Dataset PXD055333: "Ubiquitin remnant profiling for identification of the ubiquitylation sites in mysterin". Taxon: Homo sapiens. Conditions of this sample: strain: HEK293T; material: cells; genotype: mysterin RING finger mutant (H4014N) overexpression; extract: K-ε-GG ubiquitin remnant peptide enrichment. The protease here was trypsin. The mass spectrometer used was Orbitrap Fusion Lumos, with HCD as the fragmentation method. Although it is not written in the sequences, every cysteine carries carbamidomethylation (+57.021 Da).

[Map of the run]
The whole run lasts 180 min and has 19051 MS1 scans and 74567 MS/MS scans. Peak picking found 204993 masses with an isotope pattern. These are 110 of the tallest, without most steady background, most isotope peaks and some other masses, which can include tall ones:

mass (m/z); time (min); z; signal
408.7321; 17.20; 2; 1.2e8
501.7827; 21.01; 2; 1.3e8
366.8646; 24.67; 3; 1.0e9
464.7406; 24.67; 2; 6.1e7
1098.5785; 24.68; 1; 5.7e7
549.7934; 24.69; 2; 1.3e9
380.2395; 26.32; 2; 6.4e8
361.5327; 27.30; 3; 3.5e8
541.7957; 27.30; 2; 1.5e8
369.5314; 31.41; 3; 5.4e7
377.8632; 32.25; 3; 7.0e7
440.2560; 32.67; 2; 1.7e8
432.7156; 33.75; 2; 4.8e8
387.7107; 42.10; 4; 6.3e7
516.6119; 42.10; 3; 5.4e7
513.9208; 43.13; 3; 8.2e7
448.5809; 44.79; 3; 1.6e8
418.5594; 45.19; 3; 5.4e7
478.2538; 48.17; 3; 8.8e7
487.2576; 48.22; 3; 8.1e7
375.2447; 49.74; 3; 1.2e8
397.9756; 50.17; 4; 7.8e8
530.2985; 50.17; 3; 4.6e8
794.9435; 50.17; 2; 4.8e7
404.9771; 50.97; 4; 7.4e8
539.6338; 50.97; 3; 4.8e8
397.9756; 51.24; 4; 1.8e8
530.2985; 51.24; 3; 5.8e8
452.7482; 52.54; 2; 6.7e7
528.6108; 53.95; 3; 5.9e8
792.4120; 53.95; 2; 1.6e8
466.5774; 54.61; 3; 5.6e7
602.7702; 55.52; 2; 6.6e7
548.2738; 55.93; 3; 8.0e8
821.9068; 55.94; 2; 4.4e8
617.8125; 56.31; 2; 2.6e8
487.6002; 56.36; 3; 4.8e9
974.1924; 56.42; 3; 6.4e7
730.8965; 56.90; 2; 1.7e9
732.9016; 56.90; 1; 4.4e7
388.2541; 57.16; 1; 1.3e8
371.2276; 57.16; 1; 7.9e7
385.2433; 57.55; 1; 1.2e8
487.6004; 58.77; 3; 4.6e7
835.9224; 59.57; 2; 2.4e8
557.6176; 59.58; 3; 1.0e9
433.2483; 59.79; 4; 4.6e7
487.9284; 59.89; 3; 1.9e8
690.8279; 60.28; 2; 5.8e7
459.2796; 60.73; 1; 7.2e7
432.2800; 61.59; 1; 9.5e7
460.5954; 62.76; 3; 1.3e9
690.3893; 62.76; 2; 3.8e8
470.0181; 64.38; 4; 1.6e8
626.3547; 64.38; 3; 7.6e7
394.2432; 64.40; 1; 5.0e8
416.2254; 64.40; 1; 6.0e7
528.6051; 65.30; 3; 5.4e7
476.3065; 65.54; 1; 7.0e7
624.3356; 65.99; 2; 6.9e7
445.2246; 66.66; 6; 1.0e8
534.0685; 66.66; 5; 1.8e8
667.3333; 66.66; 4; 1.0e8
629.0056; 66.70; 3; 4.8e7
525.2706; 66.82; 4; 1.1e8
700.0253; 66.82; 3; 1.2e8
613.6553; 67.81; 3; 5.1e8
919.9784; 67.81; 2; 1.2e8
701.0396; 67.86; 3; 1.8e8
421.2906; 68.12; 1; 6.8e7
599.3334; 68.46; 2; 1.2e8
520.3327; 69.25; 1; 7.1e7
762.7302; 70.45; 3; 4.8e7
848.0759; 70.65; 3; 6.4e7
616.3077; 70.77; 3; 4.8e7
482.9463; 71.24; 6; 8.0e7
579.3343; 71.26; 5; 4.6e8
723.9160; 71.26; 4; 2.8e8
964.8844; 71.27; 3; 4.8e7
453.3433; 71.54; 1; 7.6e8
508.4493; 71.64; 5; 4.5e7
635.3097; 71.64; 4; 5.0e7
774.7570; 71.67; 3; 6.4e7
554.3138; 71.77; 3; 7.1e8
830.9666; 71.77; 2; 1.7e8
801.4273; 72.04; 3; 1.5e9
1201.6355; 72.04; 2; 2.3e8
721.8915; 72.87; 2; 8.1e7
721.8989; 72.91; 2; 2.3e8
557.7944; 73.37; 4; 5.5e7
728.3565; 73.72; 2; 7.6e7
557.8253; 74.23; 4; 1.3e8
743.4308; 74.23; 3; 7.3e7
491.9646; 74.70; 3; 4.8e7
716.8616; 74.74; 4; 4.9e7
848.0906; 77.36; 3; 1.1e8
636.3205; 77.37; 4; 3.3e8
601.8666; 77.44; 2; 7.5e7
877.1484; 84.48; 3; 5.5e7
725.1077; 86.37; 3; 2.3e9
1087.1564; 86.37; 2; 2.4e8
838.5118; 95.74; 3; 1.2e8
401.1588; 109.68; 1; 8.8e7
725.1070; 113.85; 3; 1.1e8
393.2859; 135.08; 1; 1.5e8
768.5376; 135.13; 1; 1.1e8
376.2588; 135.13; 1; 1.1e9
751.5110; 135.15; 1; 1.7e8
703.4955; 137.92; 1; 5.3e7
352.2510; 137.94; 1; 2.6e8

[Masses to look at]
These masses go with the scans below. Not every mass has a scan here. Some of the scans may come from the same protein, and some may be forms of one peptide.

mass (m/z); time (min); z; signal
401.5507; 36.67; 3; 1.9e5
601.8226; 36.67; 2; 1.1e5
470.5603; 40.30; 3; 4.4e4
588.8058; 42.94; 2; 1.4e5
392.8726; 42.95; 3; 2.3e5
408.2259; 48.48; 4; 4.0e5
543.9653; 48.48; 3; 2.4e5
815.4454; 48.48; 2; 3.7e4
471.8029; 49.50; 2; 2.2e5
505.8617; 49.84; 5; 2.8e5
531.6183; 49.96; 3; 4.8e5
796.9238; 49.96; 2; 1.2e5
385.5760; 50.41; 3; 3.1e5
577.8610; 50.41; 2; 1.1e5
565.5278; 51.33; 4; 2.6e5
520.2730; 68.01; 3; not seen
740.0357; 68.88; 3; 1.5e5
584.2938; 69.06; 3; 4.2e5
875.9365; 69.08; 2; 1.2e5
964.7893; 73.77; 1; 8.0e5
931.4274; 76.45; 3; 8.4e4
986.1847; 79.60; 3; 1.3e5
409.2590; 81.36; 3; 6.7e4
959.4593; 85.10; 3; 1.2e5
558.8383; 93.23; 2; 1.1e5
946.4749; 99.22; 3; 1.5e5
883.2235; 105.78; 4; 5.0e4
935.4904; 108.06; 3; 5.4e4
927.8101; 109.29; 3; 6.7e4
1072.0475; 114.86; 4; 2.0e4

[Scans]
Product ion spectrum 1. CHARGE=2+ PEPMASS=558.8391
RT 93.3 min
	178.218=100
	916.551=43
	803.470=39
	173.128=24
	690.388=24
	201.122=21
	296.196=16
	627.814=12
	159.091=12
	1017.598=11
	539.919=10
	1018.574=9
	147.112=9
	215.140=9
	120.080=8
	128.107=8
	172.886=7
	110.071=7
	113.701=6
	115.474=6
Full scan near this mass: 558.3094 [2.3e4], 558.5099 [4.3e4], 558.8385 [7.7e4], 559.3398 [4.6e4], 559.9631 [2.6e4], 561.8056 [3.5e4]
Sequence: VTLLDLMIAK
Posterior probability: 0.99
Protein: Ataxin-10 (ATXN10, Q9UBB4)
Peaks accounted for:
y1: 147.11
a2: 173.13
b2: 201.12
int(TL): 215.14
b3-H2O: 296.20
y6: 690.39
y7: 803.47
y8: 916.55
y9: 1017.60

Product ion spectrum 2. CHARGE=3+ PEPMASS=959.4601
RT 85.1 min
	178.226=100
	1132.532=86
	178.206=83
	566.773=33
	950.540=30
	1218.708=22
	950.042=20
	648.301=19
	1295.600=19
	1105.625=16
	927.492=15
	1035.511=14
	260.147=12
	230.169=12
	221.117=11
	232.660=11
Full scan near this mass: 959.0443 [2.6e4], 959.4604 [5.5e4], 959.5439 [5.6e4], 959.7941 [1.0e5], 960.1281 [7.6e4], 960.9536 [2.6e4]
Sequence: EEFYTK(+114.04)AESLIGVYPEQGDCVISK
Posterior probability: 0.60
Alternatives: none of these 0.40
Protein: Structural maintenance of chromosomes protein 1A (SMC1A, Q14683), if the peptide is right
Peaks accounted for:
y10++: 566.77
y11++: 648.30
y10: 1132.53
y11: 1295.60

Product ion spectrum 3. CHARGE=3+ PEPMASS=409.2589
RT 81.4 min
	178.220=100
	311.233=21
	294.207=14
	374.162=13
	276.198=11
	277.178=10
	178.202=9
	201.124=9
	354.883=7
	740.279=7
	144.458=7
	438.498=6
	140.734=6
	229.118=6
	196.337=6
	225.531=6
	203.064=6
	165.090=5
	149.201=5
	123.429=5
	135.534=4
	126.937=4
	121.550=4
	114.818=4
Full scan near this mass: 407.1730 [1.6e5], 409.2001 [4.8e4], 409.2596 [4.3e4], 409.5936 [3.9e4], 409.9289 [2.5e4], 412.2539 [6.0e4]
Sequence: none found

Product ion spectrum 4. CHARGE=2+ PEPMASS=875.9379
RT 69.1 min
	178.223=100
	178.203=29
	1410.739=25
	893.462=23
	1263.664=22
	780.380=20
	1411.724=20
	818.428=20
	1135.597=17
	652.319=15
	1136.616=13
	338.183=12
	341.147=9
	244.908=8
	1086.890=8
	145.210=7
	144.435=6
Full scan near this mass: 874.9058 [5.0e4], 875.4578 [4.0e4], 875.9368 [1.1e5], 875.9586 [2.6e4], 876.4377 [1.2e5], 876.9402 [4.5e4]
Sequence: DPQFQK(+114.04)LQQWYR
Posterior probability: 0.99
Protein: Glucose-6-phosphate isomerase (GPI, P06744)
Peaks accounted for:
y2: 338.18
b3: 341.15
y4: 652.32
y5: 780.38
y11++: 818.43
y6: 893.46
y7: 1135.60
y8: 1263.66
y9: 1410.74

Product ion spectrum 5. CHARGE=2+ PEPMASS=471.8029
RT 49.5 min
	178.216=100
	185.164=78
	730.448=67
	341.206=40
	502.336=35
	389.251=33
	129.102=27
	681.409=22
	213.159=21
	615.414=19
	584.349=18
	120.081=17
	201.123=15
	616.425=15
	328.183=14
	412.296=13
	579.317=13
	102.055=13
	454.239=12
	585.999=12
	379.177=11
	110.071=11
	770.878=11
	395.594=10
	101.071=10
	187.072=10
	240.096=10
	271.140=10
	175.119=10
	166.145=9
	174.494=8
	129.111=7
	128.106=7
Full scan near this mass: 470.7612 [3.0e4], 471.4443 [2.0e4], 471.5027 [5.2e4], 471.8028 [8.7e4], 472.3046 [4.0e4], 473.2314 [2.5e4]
Sequence: VLDILK(+114.04)K
Posterior probability: 0.60
Alternatives: none of these 0.40
Protein: Ataxin-10 (ATXN10, Q9UBB4), if the peptide is right
Peaks accounted for:
y1-H2O: 129.10
a2: 185.16
b2: 213.16
b3: 328.18
y2: 389.25
y3: 502.34
y4: 615.41
y5: 730.45

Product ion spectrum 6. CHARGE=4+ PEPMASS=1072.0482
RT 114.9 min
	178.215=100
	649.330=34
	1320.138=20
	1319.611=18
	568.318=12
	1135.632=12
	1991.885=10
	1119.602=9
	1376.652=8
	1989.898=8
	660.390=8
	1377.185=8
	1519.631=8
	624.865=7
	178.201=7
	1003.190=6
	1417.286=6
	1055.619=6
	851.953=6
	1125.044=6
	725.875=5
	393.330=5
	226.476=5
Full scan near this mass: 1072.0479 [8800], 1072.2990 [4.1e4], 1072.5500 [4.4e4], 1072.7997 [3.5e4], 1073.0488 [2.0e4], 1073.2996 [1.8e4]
Sequence: ILQQIEEPLALASGALPDWCEQLTSK(+114.04)CPFLIPFETR
Posterior probability: 0.60
Alternatives: none of these 0.40
Protein: E3 ubiquitin-protein ligase HECTD1 (HECTD1, Q9ULT8), if the peptide is right
Peaks accounted for:
y5: 649.33
y9: 1119.60
b10: 1135.63
y20++: 1319.61

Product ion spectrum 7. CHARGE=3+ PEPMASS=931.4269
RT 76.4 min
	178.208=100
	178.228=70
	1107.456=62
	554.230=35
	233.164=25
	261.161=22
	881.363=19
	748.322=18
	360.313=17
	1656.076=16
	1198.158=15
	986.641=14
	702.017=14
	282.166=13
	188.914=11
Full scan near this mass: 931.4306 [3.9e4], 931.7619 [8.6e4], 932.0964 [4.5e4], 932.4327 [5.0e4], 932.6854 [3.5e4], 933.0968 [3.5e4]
Sequence: FILDGK(+114.04)LATMYSSGSPEGGSDSSESR
Posterior probability: 0.60
Alternatives: none of these 0.40
Protein: E3 ubiquitin-protein ligase HECTD1 (HECTD1, Q9ULT8), if the peptide is right
Peaks accounted for:
a2: 233.16
b2: 261.16
y11++: 554.23
y9: 881.36
y11: 1107.46

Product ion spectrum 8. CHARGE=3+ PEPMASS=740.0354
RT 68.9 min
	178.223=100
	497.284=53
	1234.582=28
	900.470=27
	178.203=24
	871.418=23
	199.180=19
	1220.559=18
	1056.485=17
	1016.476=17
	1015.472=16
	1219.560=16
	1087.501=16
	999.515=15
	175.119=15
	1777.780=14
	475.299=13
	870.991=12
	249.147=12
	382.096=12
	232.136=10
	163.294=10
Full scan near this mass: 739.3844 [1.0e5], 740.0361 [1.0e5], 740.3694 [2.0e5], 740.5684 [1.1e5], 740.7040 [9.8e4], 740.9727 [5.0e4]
Sequence: DATSK(+114.04)VALVYGQMNEPPGAR
Posterior probability: 0.90
Protein: ATP synthase F(1) complex subunit beta, mitochondrial (ATP5F1B, P06576)
Peaks accounted for:
y1: 175.12
y5++: 249.15
y5: 497.28
y8: 871.42
b8: 900.47
y10: 1056.49
y11: 1219.56
y11 13C: 1220.56

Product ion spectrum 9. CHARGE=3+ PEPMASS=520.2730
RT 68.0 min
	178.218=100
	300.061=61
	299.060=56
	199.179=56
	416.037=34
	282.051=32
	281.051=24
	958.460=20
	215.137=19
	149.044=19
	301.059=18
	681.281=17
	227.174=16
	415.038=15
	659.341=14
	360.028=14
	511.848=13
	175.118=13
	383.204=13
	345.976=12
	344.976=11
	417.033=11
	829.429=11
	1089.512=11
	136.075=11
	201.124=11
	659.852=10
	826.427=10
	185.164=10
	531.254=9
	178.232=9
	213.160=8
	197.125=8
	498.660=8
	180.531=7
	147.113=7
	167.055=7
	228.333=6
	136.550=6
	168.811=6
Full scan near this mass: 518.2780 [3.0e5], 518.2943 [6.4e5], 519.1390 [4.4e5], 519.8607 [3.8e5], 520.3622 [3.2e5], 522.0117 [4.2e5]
Sequence: LLAATMEK(+114.04)GFHLN
Posterior probability: 0.90
Protein: E3 ubiquitin-protein ligase HECTD1 (HECTD1, Q9ULT8)
Peaks accounted for:
a2: 199.18
b2: 227.17
y3: 383.20
y6: 829.43
y8: 1089.51

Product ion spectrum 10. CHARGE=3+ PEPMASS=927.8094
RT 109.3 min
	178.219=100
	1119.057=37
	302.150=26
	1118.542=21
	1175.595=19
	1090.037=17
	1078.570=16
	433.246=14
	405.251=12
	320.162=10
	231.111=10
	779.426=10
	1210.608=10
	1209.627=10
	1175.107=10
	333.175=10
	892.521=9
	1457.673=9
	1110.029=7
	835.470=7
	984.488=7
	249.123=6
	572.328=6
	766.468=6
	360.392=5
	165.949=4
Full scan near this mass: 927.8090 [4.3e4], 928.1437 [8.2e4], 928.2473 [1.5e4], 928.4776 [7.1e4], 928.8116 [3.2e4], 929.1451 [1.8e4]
Sequence: FTAIIGPN(+0.98)GSGK(+114.04)SNLMDAISFVLGEK
Posterior probability: 0.65
Alternatives: FTAIIGPNGSGK(+114.04)SN(+0.98)LMDAISFVLGEK 0.20
Protein: Structural maintenance of chromosomes protein 1A (SMC1A, Q14683)
Peaks accounted for, taking the likeliest candidate:
b2-H2O: 231.11
b2: 249.12
b3-H2O: 302.15
b3: 320.16
y3: 333.18
a4: 405.25
b4: 433.25
y7: 779.43
y8: 892.52
y10: 1078.57
y20++: 1090.04
b21-H2O++: 1110.03
y21++: 1118.54
b21++: 1119.06
y22++: 1175.11
y11: 1209.63

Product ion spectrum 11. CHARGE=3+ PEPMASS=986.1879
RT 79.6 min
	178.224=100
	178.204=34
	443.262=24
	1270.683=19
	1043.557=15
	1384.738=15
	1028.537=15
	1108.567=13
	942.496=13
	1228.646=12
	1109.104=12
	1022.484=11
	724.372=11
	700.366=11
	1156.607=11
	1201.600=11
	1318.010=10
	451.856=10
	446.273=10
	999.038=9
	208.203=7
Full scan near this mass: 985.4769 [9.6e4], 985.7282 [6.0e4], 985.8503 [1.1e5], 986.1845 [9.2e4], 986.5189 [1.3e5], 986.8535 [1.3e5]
Sequence: SGLNQGAISTLQSSDILNLTK(+114.04)EQPQAK selected as M+1
Posterior probability: 0.60
Alternatives: none of these 0.40
Protein: E3 ubiquitin-protein ligase HECTD1 (HECTD1, Q9ULT8), if the peptide is right
Peaks accounted for:
y4: 443.26
y6: 700.37
b8-NH3: 724.37
y7: 942.50
y8: 1043.56
y22++: 1228.65
y10: 1270.68

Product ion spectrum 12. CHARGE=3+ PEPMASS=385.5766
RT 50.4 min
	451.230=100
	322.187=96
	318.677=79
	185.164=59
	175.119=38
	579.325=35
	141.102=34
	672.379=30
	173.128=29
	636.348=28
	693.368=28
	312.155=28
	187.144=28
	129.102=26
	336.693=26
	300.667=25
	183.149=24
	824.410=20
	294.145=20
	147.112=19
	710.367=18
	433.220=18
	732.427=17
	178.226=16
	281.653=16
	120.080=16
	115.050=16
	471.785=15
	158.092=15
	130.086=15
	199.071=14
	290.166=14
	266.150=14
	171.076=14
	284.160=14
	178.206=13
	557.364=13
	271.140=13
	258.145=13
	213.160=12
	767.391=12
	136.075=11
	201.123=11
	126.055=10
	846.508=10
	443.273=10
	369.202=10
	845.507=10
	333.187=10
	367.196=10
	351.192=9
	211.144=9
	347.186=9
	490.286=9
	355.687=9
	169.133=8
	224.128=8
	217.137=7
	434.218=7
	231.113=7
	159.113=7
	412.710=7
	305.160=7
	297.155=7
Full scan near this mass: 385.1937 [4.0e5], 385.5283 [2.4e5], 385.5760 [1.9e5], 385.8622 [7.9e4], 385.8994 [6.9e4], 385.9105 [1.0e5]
Sequence: LVPLK(+114.04)ETIK
Posterior probability: 0.90
Protein: ATP synthase F(1) complex subunit beta, mitochondrial (ATP5F1B, P06576)
Peaks accounted for:
y1-H2O: 129.10
y1-NH3: 130.09
y1: 147.11
a2: 185.16
b2: 213.16
y7++: 471.79
y4: 490.29
y5: 732.43
y6: 845.51
y6 13C: 846.51

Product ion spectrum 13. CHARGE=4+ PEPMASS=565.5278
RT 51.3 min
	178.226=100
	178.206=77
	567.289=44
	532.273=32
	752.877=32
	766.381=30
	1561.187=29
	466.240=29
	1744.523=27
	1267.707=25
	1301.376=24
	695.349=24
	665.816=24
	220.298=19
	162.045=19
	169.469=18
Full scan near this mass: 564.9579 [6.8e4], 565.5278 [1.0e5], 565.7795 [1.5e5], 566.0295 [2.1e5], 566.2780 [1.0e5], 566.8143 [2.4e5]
Sequence: WENHNK(+114.04)SLQLEAQTYQR
Posterior probability: 0.90
Protein: E3 ubiquitin-protein ligase ARIH2 (ARIH2, O95376)
Peaks accounted for:
y3: 466.24
y4: 567.29
y5: 695.35
y6: 766.38

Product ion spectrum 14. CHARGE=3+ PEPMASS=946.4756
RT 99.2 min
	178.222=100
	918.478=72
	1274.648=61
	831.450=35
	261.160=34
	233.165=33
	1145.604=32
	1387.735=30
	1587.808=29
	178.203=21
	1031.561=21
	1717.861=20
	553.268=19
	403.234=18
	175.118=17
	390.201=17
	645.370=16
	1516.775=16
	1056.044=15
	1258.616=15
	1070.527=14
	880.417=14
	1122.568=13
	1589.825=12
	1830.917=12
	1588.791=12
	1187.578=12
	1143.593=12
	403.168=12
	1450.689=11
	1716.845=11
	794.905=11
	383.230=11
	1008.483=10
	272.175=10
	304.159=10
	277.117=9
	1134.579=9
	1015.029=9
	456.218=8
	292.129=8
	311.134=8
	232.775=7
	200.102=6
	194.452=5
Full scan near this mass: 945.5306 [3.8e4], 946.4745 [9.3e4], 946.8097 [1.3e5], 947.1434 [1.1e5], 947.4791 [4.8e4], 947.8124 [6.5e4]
Sequence: LFEYQQAQLEAEIENLSWK(+114.04)VER
Posterior probability: 0.99
Protein: E3 ubiquitin-protein ligase ARIH2 (ARIH2, O95376)
Peaks accounted for:
y1: 175.12
int(QA): 200.10
a2: 233.17
b2: 261.16
int(FE): 277.12
int(YQ): 292.13
y2: 304.16
b3: 390.20
y3: 403.23
int(QQAQ): 456.22
b4: 553.27
y4: 645.37
y5: 831.45
b7: 880.42
y6: 918.48
b8: 1008.48
y16++: 1015.03
y7: 1031.56
y17-NH3++: 1070.53
y18-NH3++: 1134.58
y8: 1145.60
b20-H2O++: 1258.62
y9: 1274.65
y10: 1387.74
b12: 1450.69
y11: 1516.78
y12: 1587.81
y13: 1716.85
y13 13C: 1717.86

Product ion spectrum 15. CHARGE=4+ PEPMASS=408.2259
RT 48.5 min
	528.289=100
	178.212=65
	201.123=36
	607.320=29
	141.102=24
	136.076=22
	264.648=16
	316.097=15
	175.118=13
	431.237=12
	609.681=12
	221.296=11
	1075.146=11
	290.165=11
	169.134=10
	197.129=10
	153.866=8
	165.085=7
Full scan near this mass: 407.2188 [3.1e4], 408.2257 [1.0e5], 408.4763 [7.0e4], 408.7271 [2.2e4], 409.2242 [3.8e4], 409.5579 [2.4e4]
Sequence: DLIHGAPVGK(+114.04)PAANR
Posterior probability: 0.90
Protein: Structural maintenance of chromosomes protein 1A (SMC1A, Q14683)
Peaks accounted for:
int(PV-CO): 169.13
y1: 175.12
int(PV): 197.13
a2: 201.12
y5++: 264.65
y4: 431.24
y5: 528.29
b6: 607.32

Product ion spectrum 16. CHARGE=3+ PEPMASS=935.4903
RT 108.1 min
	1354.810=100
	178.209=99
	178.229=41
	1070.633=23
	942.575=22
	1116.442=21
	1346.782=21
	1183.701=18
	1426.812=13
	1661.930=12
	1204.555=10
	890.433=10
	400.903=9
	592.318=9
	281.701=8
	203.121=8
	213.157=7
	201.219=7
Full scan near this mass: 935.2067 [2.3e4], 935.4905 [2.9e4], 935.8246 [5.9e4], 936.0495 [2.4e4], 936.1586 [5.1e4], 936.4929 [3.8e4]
Sequence: VMNNLGTWIDWQYLQNAAK(+114.04)LLAK
Posterior probability: 0.55
Alternatives: VMNNLGTWIDWQYLQNAAKLLAK(+114.04) 0.05; none of these 0.40
Same sequence; the site is what is uncertain.
Protein: E3 ubiquitin-protein ligase ARIH2 (ARIH2, O95376), if the peptide is right
Peaks accounted for, taking the likeliest candidate:
a2: 203.12
y8: 942.58
y9: 1070.63
y10: 1183.70
y11: 1346.78

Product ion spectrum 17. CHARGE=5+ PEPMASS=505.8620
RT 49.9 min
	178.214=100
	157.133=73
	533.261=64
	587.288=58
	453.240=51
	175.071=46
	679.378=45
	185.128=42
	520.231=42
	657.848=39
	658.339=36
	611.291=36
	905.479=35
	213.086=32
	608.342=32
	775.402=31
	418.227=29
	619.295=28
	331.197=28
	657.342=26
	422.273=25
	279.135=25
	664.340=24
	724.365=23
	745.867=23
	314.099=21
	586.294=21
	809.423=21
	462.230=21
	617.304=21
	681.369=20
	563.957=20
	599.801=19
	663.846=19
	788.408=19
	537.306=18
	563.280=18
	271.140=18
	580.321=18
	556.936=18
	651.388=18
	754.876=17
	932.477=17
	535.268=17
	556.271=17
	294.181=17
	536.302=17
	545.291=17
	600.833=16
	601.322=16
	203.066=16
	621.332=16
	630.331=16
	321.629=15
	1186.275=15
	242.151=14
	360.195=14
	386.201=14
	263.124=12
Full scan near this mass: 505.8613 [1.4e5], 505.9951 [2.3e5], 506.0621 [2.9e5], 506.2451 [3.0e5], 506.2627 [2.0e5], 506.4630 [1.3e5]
Sequence: LALK(+114.04)YHPDKNPDNPEAADKFK
Posterior probability: 0.75
Alternatives: LALKYHPDK(+114.04)NPDNPEAADKFK 0.15
Same sequence; the site is what is uncertain.
Protein: DnaJ homolog subfamily C member 5 (DNAJC5, Q9H3Z4)
Peaks accounted for, taking the likeliest candidate:
a2: 157.13
b2: 185.13
y2: 294.18
int(AADK): 386.20
y3: 422.27
y8++: 453.24
y4: 537.31
y5: 608.34
y6: 679.38
y8: 905.48

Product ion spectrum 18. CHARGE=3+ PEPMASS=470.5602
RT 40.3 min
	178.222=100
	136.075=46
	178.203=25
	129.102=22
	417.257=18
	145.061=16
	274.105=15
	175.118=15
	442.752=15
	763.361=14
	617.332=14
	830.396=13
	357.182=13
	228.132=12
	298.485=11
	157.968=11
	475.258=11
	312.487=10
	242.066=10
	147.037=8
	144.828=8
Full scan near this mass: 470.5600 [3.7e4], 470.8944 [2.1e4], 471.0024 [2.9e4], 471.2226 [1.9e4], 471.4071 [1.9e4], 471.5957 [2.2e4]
Sequence: SGELAQEYDK(+114.04)R
Posterior probability: 0.60
Alternatives: none of these 0.40
Protein: Structural maintenance of chromosomes protein 1A (SMC1A, Q14683), if the peptide is right
Peaks accounted for:
imm. Y: 136.08
b2: 145.06
y1: 175.12
b3: 274.11
y2: 417.26

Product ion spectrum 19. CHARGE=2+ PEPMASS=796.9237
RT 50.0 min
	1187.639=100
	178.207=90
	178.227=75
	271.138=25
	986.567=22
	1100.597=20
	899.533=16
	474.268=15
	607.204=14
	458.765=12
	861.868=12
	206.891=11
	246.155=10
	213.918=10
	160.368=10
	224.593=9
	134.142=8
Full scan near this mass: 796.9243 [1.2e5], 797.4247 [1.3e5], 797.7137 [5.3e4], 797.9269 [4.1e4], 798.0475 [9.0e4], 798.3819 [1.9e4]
Sequence: YK(+114.04)SNSAQLLVEAR
Posterior probability: 0.99
Protein: E3 ubiquitin-protein ligase ARIH2 (ARIH2, O95376)
Peaks accounted for:
y2: 246.16
y4: 474.27
y8: 899.53
y9: 986.57
y10: 1100.60
y11: 1187.64

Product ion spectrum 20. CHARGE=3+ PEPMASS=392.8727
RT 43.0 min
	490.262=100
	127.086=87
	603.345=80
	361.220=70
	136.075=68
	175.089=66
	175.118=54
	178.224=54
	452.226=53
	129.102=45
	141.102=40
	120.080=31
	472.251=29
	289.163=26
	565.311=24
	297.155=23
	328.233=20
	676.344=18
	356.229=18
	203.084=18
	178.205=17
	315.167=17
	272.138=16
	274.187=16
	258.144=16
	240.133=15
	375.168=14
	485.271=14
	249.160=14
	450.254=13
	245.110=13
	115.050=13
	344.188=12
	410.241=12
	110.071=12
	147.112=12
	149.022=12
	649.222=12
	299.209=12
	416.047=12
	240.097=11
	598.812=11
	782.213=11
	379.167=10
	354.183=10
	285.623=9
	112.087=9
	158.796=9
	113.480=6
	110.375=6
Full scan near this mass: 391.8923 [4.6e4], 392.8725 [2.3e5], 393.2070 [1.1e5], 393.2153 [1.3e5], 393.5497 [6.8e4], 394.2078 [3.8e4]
Sequence: AMEK(+114.04)LESVR
Posterior probability: 0.99
Protein: Structural maintenance of chromosomes protein 1A (SMC1A, Q14683)
Peaks accounted for:
imm. R-NH3: 112.09
a2: 175.09
y1: 175.12
b2: 203.08
y2: 274.19
y3: 361.22
y4-H2O: 472.25
int(EK(+114.04)L): 485.27
y4: 490.26
y5: 603.35

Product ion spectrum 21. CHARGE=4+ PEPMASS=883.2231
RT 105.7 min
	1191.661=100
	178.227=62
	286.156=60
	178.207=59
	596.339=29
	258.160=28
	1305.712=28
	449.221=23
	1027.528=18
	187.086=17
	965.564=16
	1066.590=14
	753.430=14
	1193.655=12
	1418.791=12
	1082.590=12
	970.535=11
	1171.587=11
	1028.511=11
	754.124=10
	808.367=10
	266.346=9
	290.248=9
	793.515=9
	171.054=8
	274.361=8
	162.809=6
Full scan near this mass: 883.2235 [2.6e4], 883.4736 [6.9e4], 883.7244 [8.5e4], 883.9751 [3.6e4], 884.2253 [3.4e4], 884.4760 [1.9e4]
Sequence: VWYVSNIDGTHIAK(+114.04)TLAQLNPESSLFIIASK
Posterior probability: 0.60
Alternatives: none of these 0.40
Protein: Glucose-6-phosphate isomerase (GPI, P06744), if the peptide is right
Peaks accounted for:
a2: 258.16
b2: 286.16
b3: 449.22
y11++: 596.34
y20+++: 753.43
y9: 965.56
y11: 1191.66
y12: 1305.71
y13: 1418.79

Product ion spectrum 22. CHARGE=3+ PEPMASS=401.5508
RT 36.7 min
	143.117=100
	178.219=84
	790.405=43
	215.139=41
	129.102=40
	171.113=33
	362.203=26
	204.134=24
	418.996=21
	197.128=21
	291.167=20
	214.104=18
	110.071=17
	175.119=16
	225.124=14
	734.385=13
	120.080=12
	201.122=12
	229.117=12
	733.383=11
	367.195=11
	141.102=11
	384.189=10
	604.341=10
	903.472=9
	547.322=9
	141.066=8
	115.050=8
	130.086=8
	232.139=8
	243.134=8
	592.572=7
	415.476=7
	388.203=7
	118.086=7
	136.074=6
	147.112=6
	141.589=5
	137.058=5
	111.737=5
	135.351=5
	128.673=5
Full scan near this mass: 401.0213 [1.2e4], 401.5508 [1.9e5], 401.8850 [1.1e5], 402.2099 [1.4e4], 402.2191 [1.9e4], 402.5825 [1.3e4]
Sequence: AVELGEK(+114.04)ASGK
Posterior probability: 0.99
Protein: Ubiquitin carboxyl-terminal hydrolase 7 (USP7, Q93009)
Peaks accounted for:
y1-H2O: 129.10
y1-NH3: 130.09
a2: 143.12
y1: 147.11
b2: 171.11
int(VE-CO): 201.12
y2: 204.13
int(EL-CO): 215.14
int(EL-H2O): 225.12
int(VE): 229.12
int(EL): 243.13
y3: 291.17
y4: 362.20
y6++: 367.20
y5: 604.34
y6: 733.38
y7: 790.41

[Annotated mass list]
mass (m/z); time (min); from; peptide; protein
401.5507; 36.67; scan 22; AVELGEK(+114.04)ASGK; USP7
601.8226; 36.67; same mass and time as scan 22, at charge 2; AVELGEK(+114.04)ASGK; USP7
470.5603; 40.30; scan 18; SGELAQEYDK(+114.04)R (uncertain); SMC1A, if the peptide is right
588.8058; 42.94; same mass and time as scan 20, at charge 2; AMEK(+114.04)LESVR; SMC1A
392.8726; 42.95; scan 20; AMEK(+114.04)LESVR; SMC1A
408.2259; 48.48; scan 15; DLIHGAPVGK(+114.04)PAANR; SMC1A
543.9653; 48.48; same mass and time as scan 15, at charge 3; DLIHGAPVGK(+114.04)PAANR; SMC1A
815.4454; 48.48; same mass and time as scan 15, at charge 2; DLIHGAPVGK(+114.04)PAANR; SMC1A
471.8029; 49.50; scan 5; VLDILK(+114.04)K (uncertain); ATXN10, if the peptide is right
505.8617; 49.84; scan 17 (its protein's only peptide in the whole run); LALK(+114.04)YHPDKNPDNPEAADKFK (site uncertain); DNAJC5 (rests on one peptide)
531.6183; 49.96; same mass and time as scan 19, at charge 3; YK(+114.04)SNSAQLLVEAR; ARIH2
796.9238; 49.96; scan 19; YK(+114.04)SNSAQLLVEAR; ARIH2
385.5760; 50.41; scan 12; LVPLK(+114.04)ETIK; ATP5F1B
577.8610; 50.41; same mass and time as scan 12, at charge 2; LVPLK(+114.04)ETIK; ATP5F1B
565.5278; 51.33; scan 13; WENHNK(+114.04)SLQLEAQTYQR; ARIH2
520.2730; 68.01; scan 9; LLAATMEK(+114.04)GFHLN; HECTD1
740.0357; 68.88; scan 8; DATSK(+114.04)VALVYGQMNEPPGAR; ATP5F1B
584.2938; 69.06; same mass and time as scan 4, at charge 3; DPQFQK(+114.04)LQQWYR; GPI
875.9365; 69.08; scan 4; DPQFQK(+114.04)LQQWYR; GPI
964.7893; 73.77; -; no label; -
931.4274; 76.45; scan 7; FILDGK(+114.04)LATMYSSGSPEGGSDSSESR (uncertain); HECTD1, if the peptide is right
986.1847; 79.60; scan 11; SGLNQGAISTLQSSDILNLTK(+114.04)EQPQAK selected as M+1 (uncertain); HECTD1, if the peptide is right
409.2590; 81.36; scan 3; no label; -
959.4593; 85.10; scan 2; EEFYTK(+114.04)AESLIGVYPEQGDCVISK (uncertain); SMC1A, if the peptide is right
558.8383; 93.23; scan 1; VTLLDLMIAK; ATXN10
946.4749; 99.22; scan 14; LFEYQQAQLEAEIENLSWK(+114.04)VER; ARIH2
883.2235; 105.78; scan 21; VWYVSNIDGTHIAK(+114.04)TLAQLNPESSLFIIASK (uncertain); GPI, if the peptide is right
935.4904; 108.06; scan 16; VMNNLGTWIDWQYLQNAAK(+114.04)LLAK (uncertain); ARIH2, if the peptide is right
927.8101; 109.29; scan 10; FTAIIGPN(+0.98)GSGK(+114.04)SNLMDAISFVLGEK (uncertain); SMC1A
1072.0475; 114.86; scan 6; ILQQIEEPLALASGALPDWCEQLTSK(+114.04)CPFLIPFETR (uncertain); HECTD1, if the peptide is right

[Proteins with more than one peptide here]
- Scans 8 and 12: 2 peptides of ATP synthase F(1) complex subunit beta, mitochondrial (ATP5F1B, P06576). These scans cover residues 260-279 and 481-489 of its 529 residues.
- Scans 10, 15 and 20: 3 peptides of Structural maintenance of chromosomes protein 1A (SMC1A, Q14683). These scans cover residues 27-52, 63-77 and 1027-1035 of its 1233 residues. Scans 2 and 18 may belong here too.
- Scans 13, 14 and 19: 3 peptides of E3 ubiquitin-protein ligase ARIH2 (ARIH2, O95376). These scans cover residues 109-121, 372-388 and 442-463 of its 493 residues. Scan 16 may belong here too.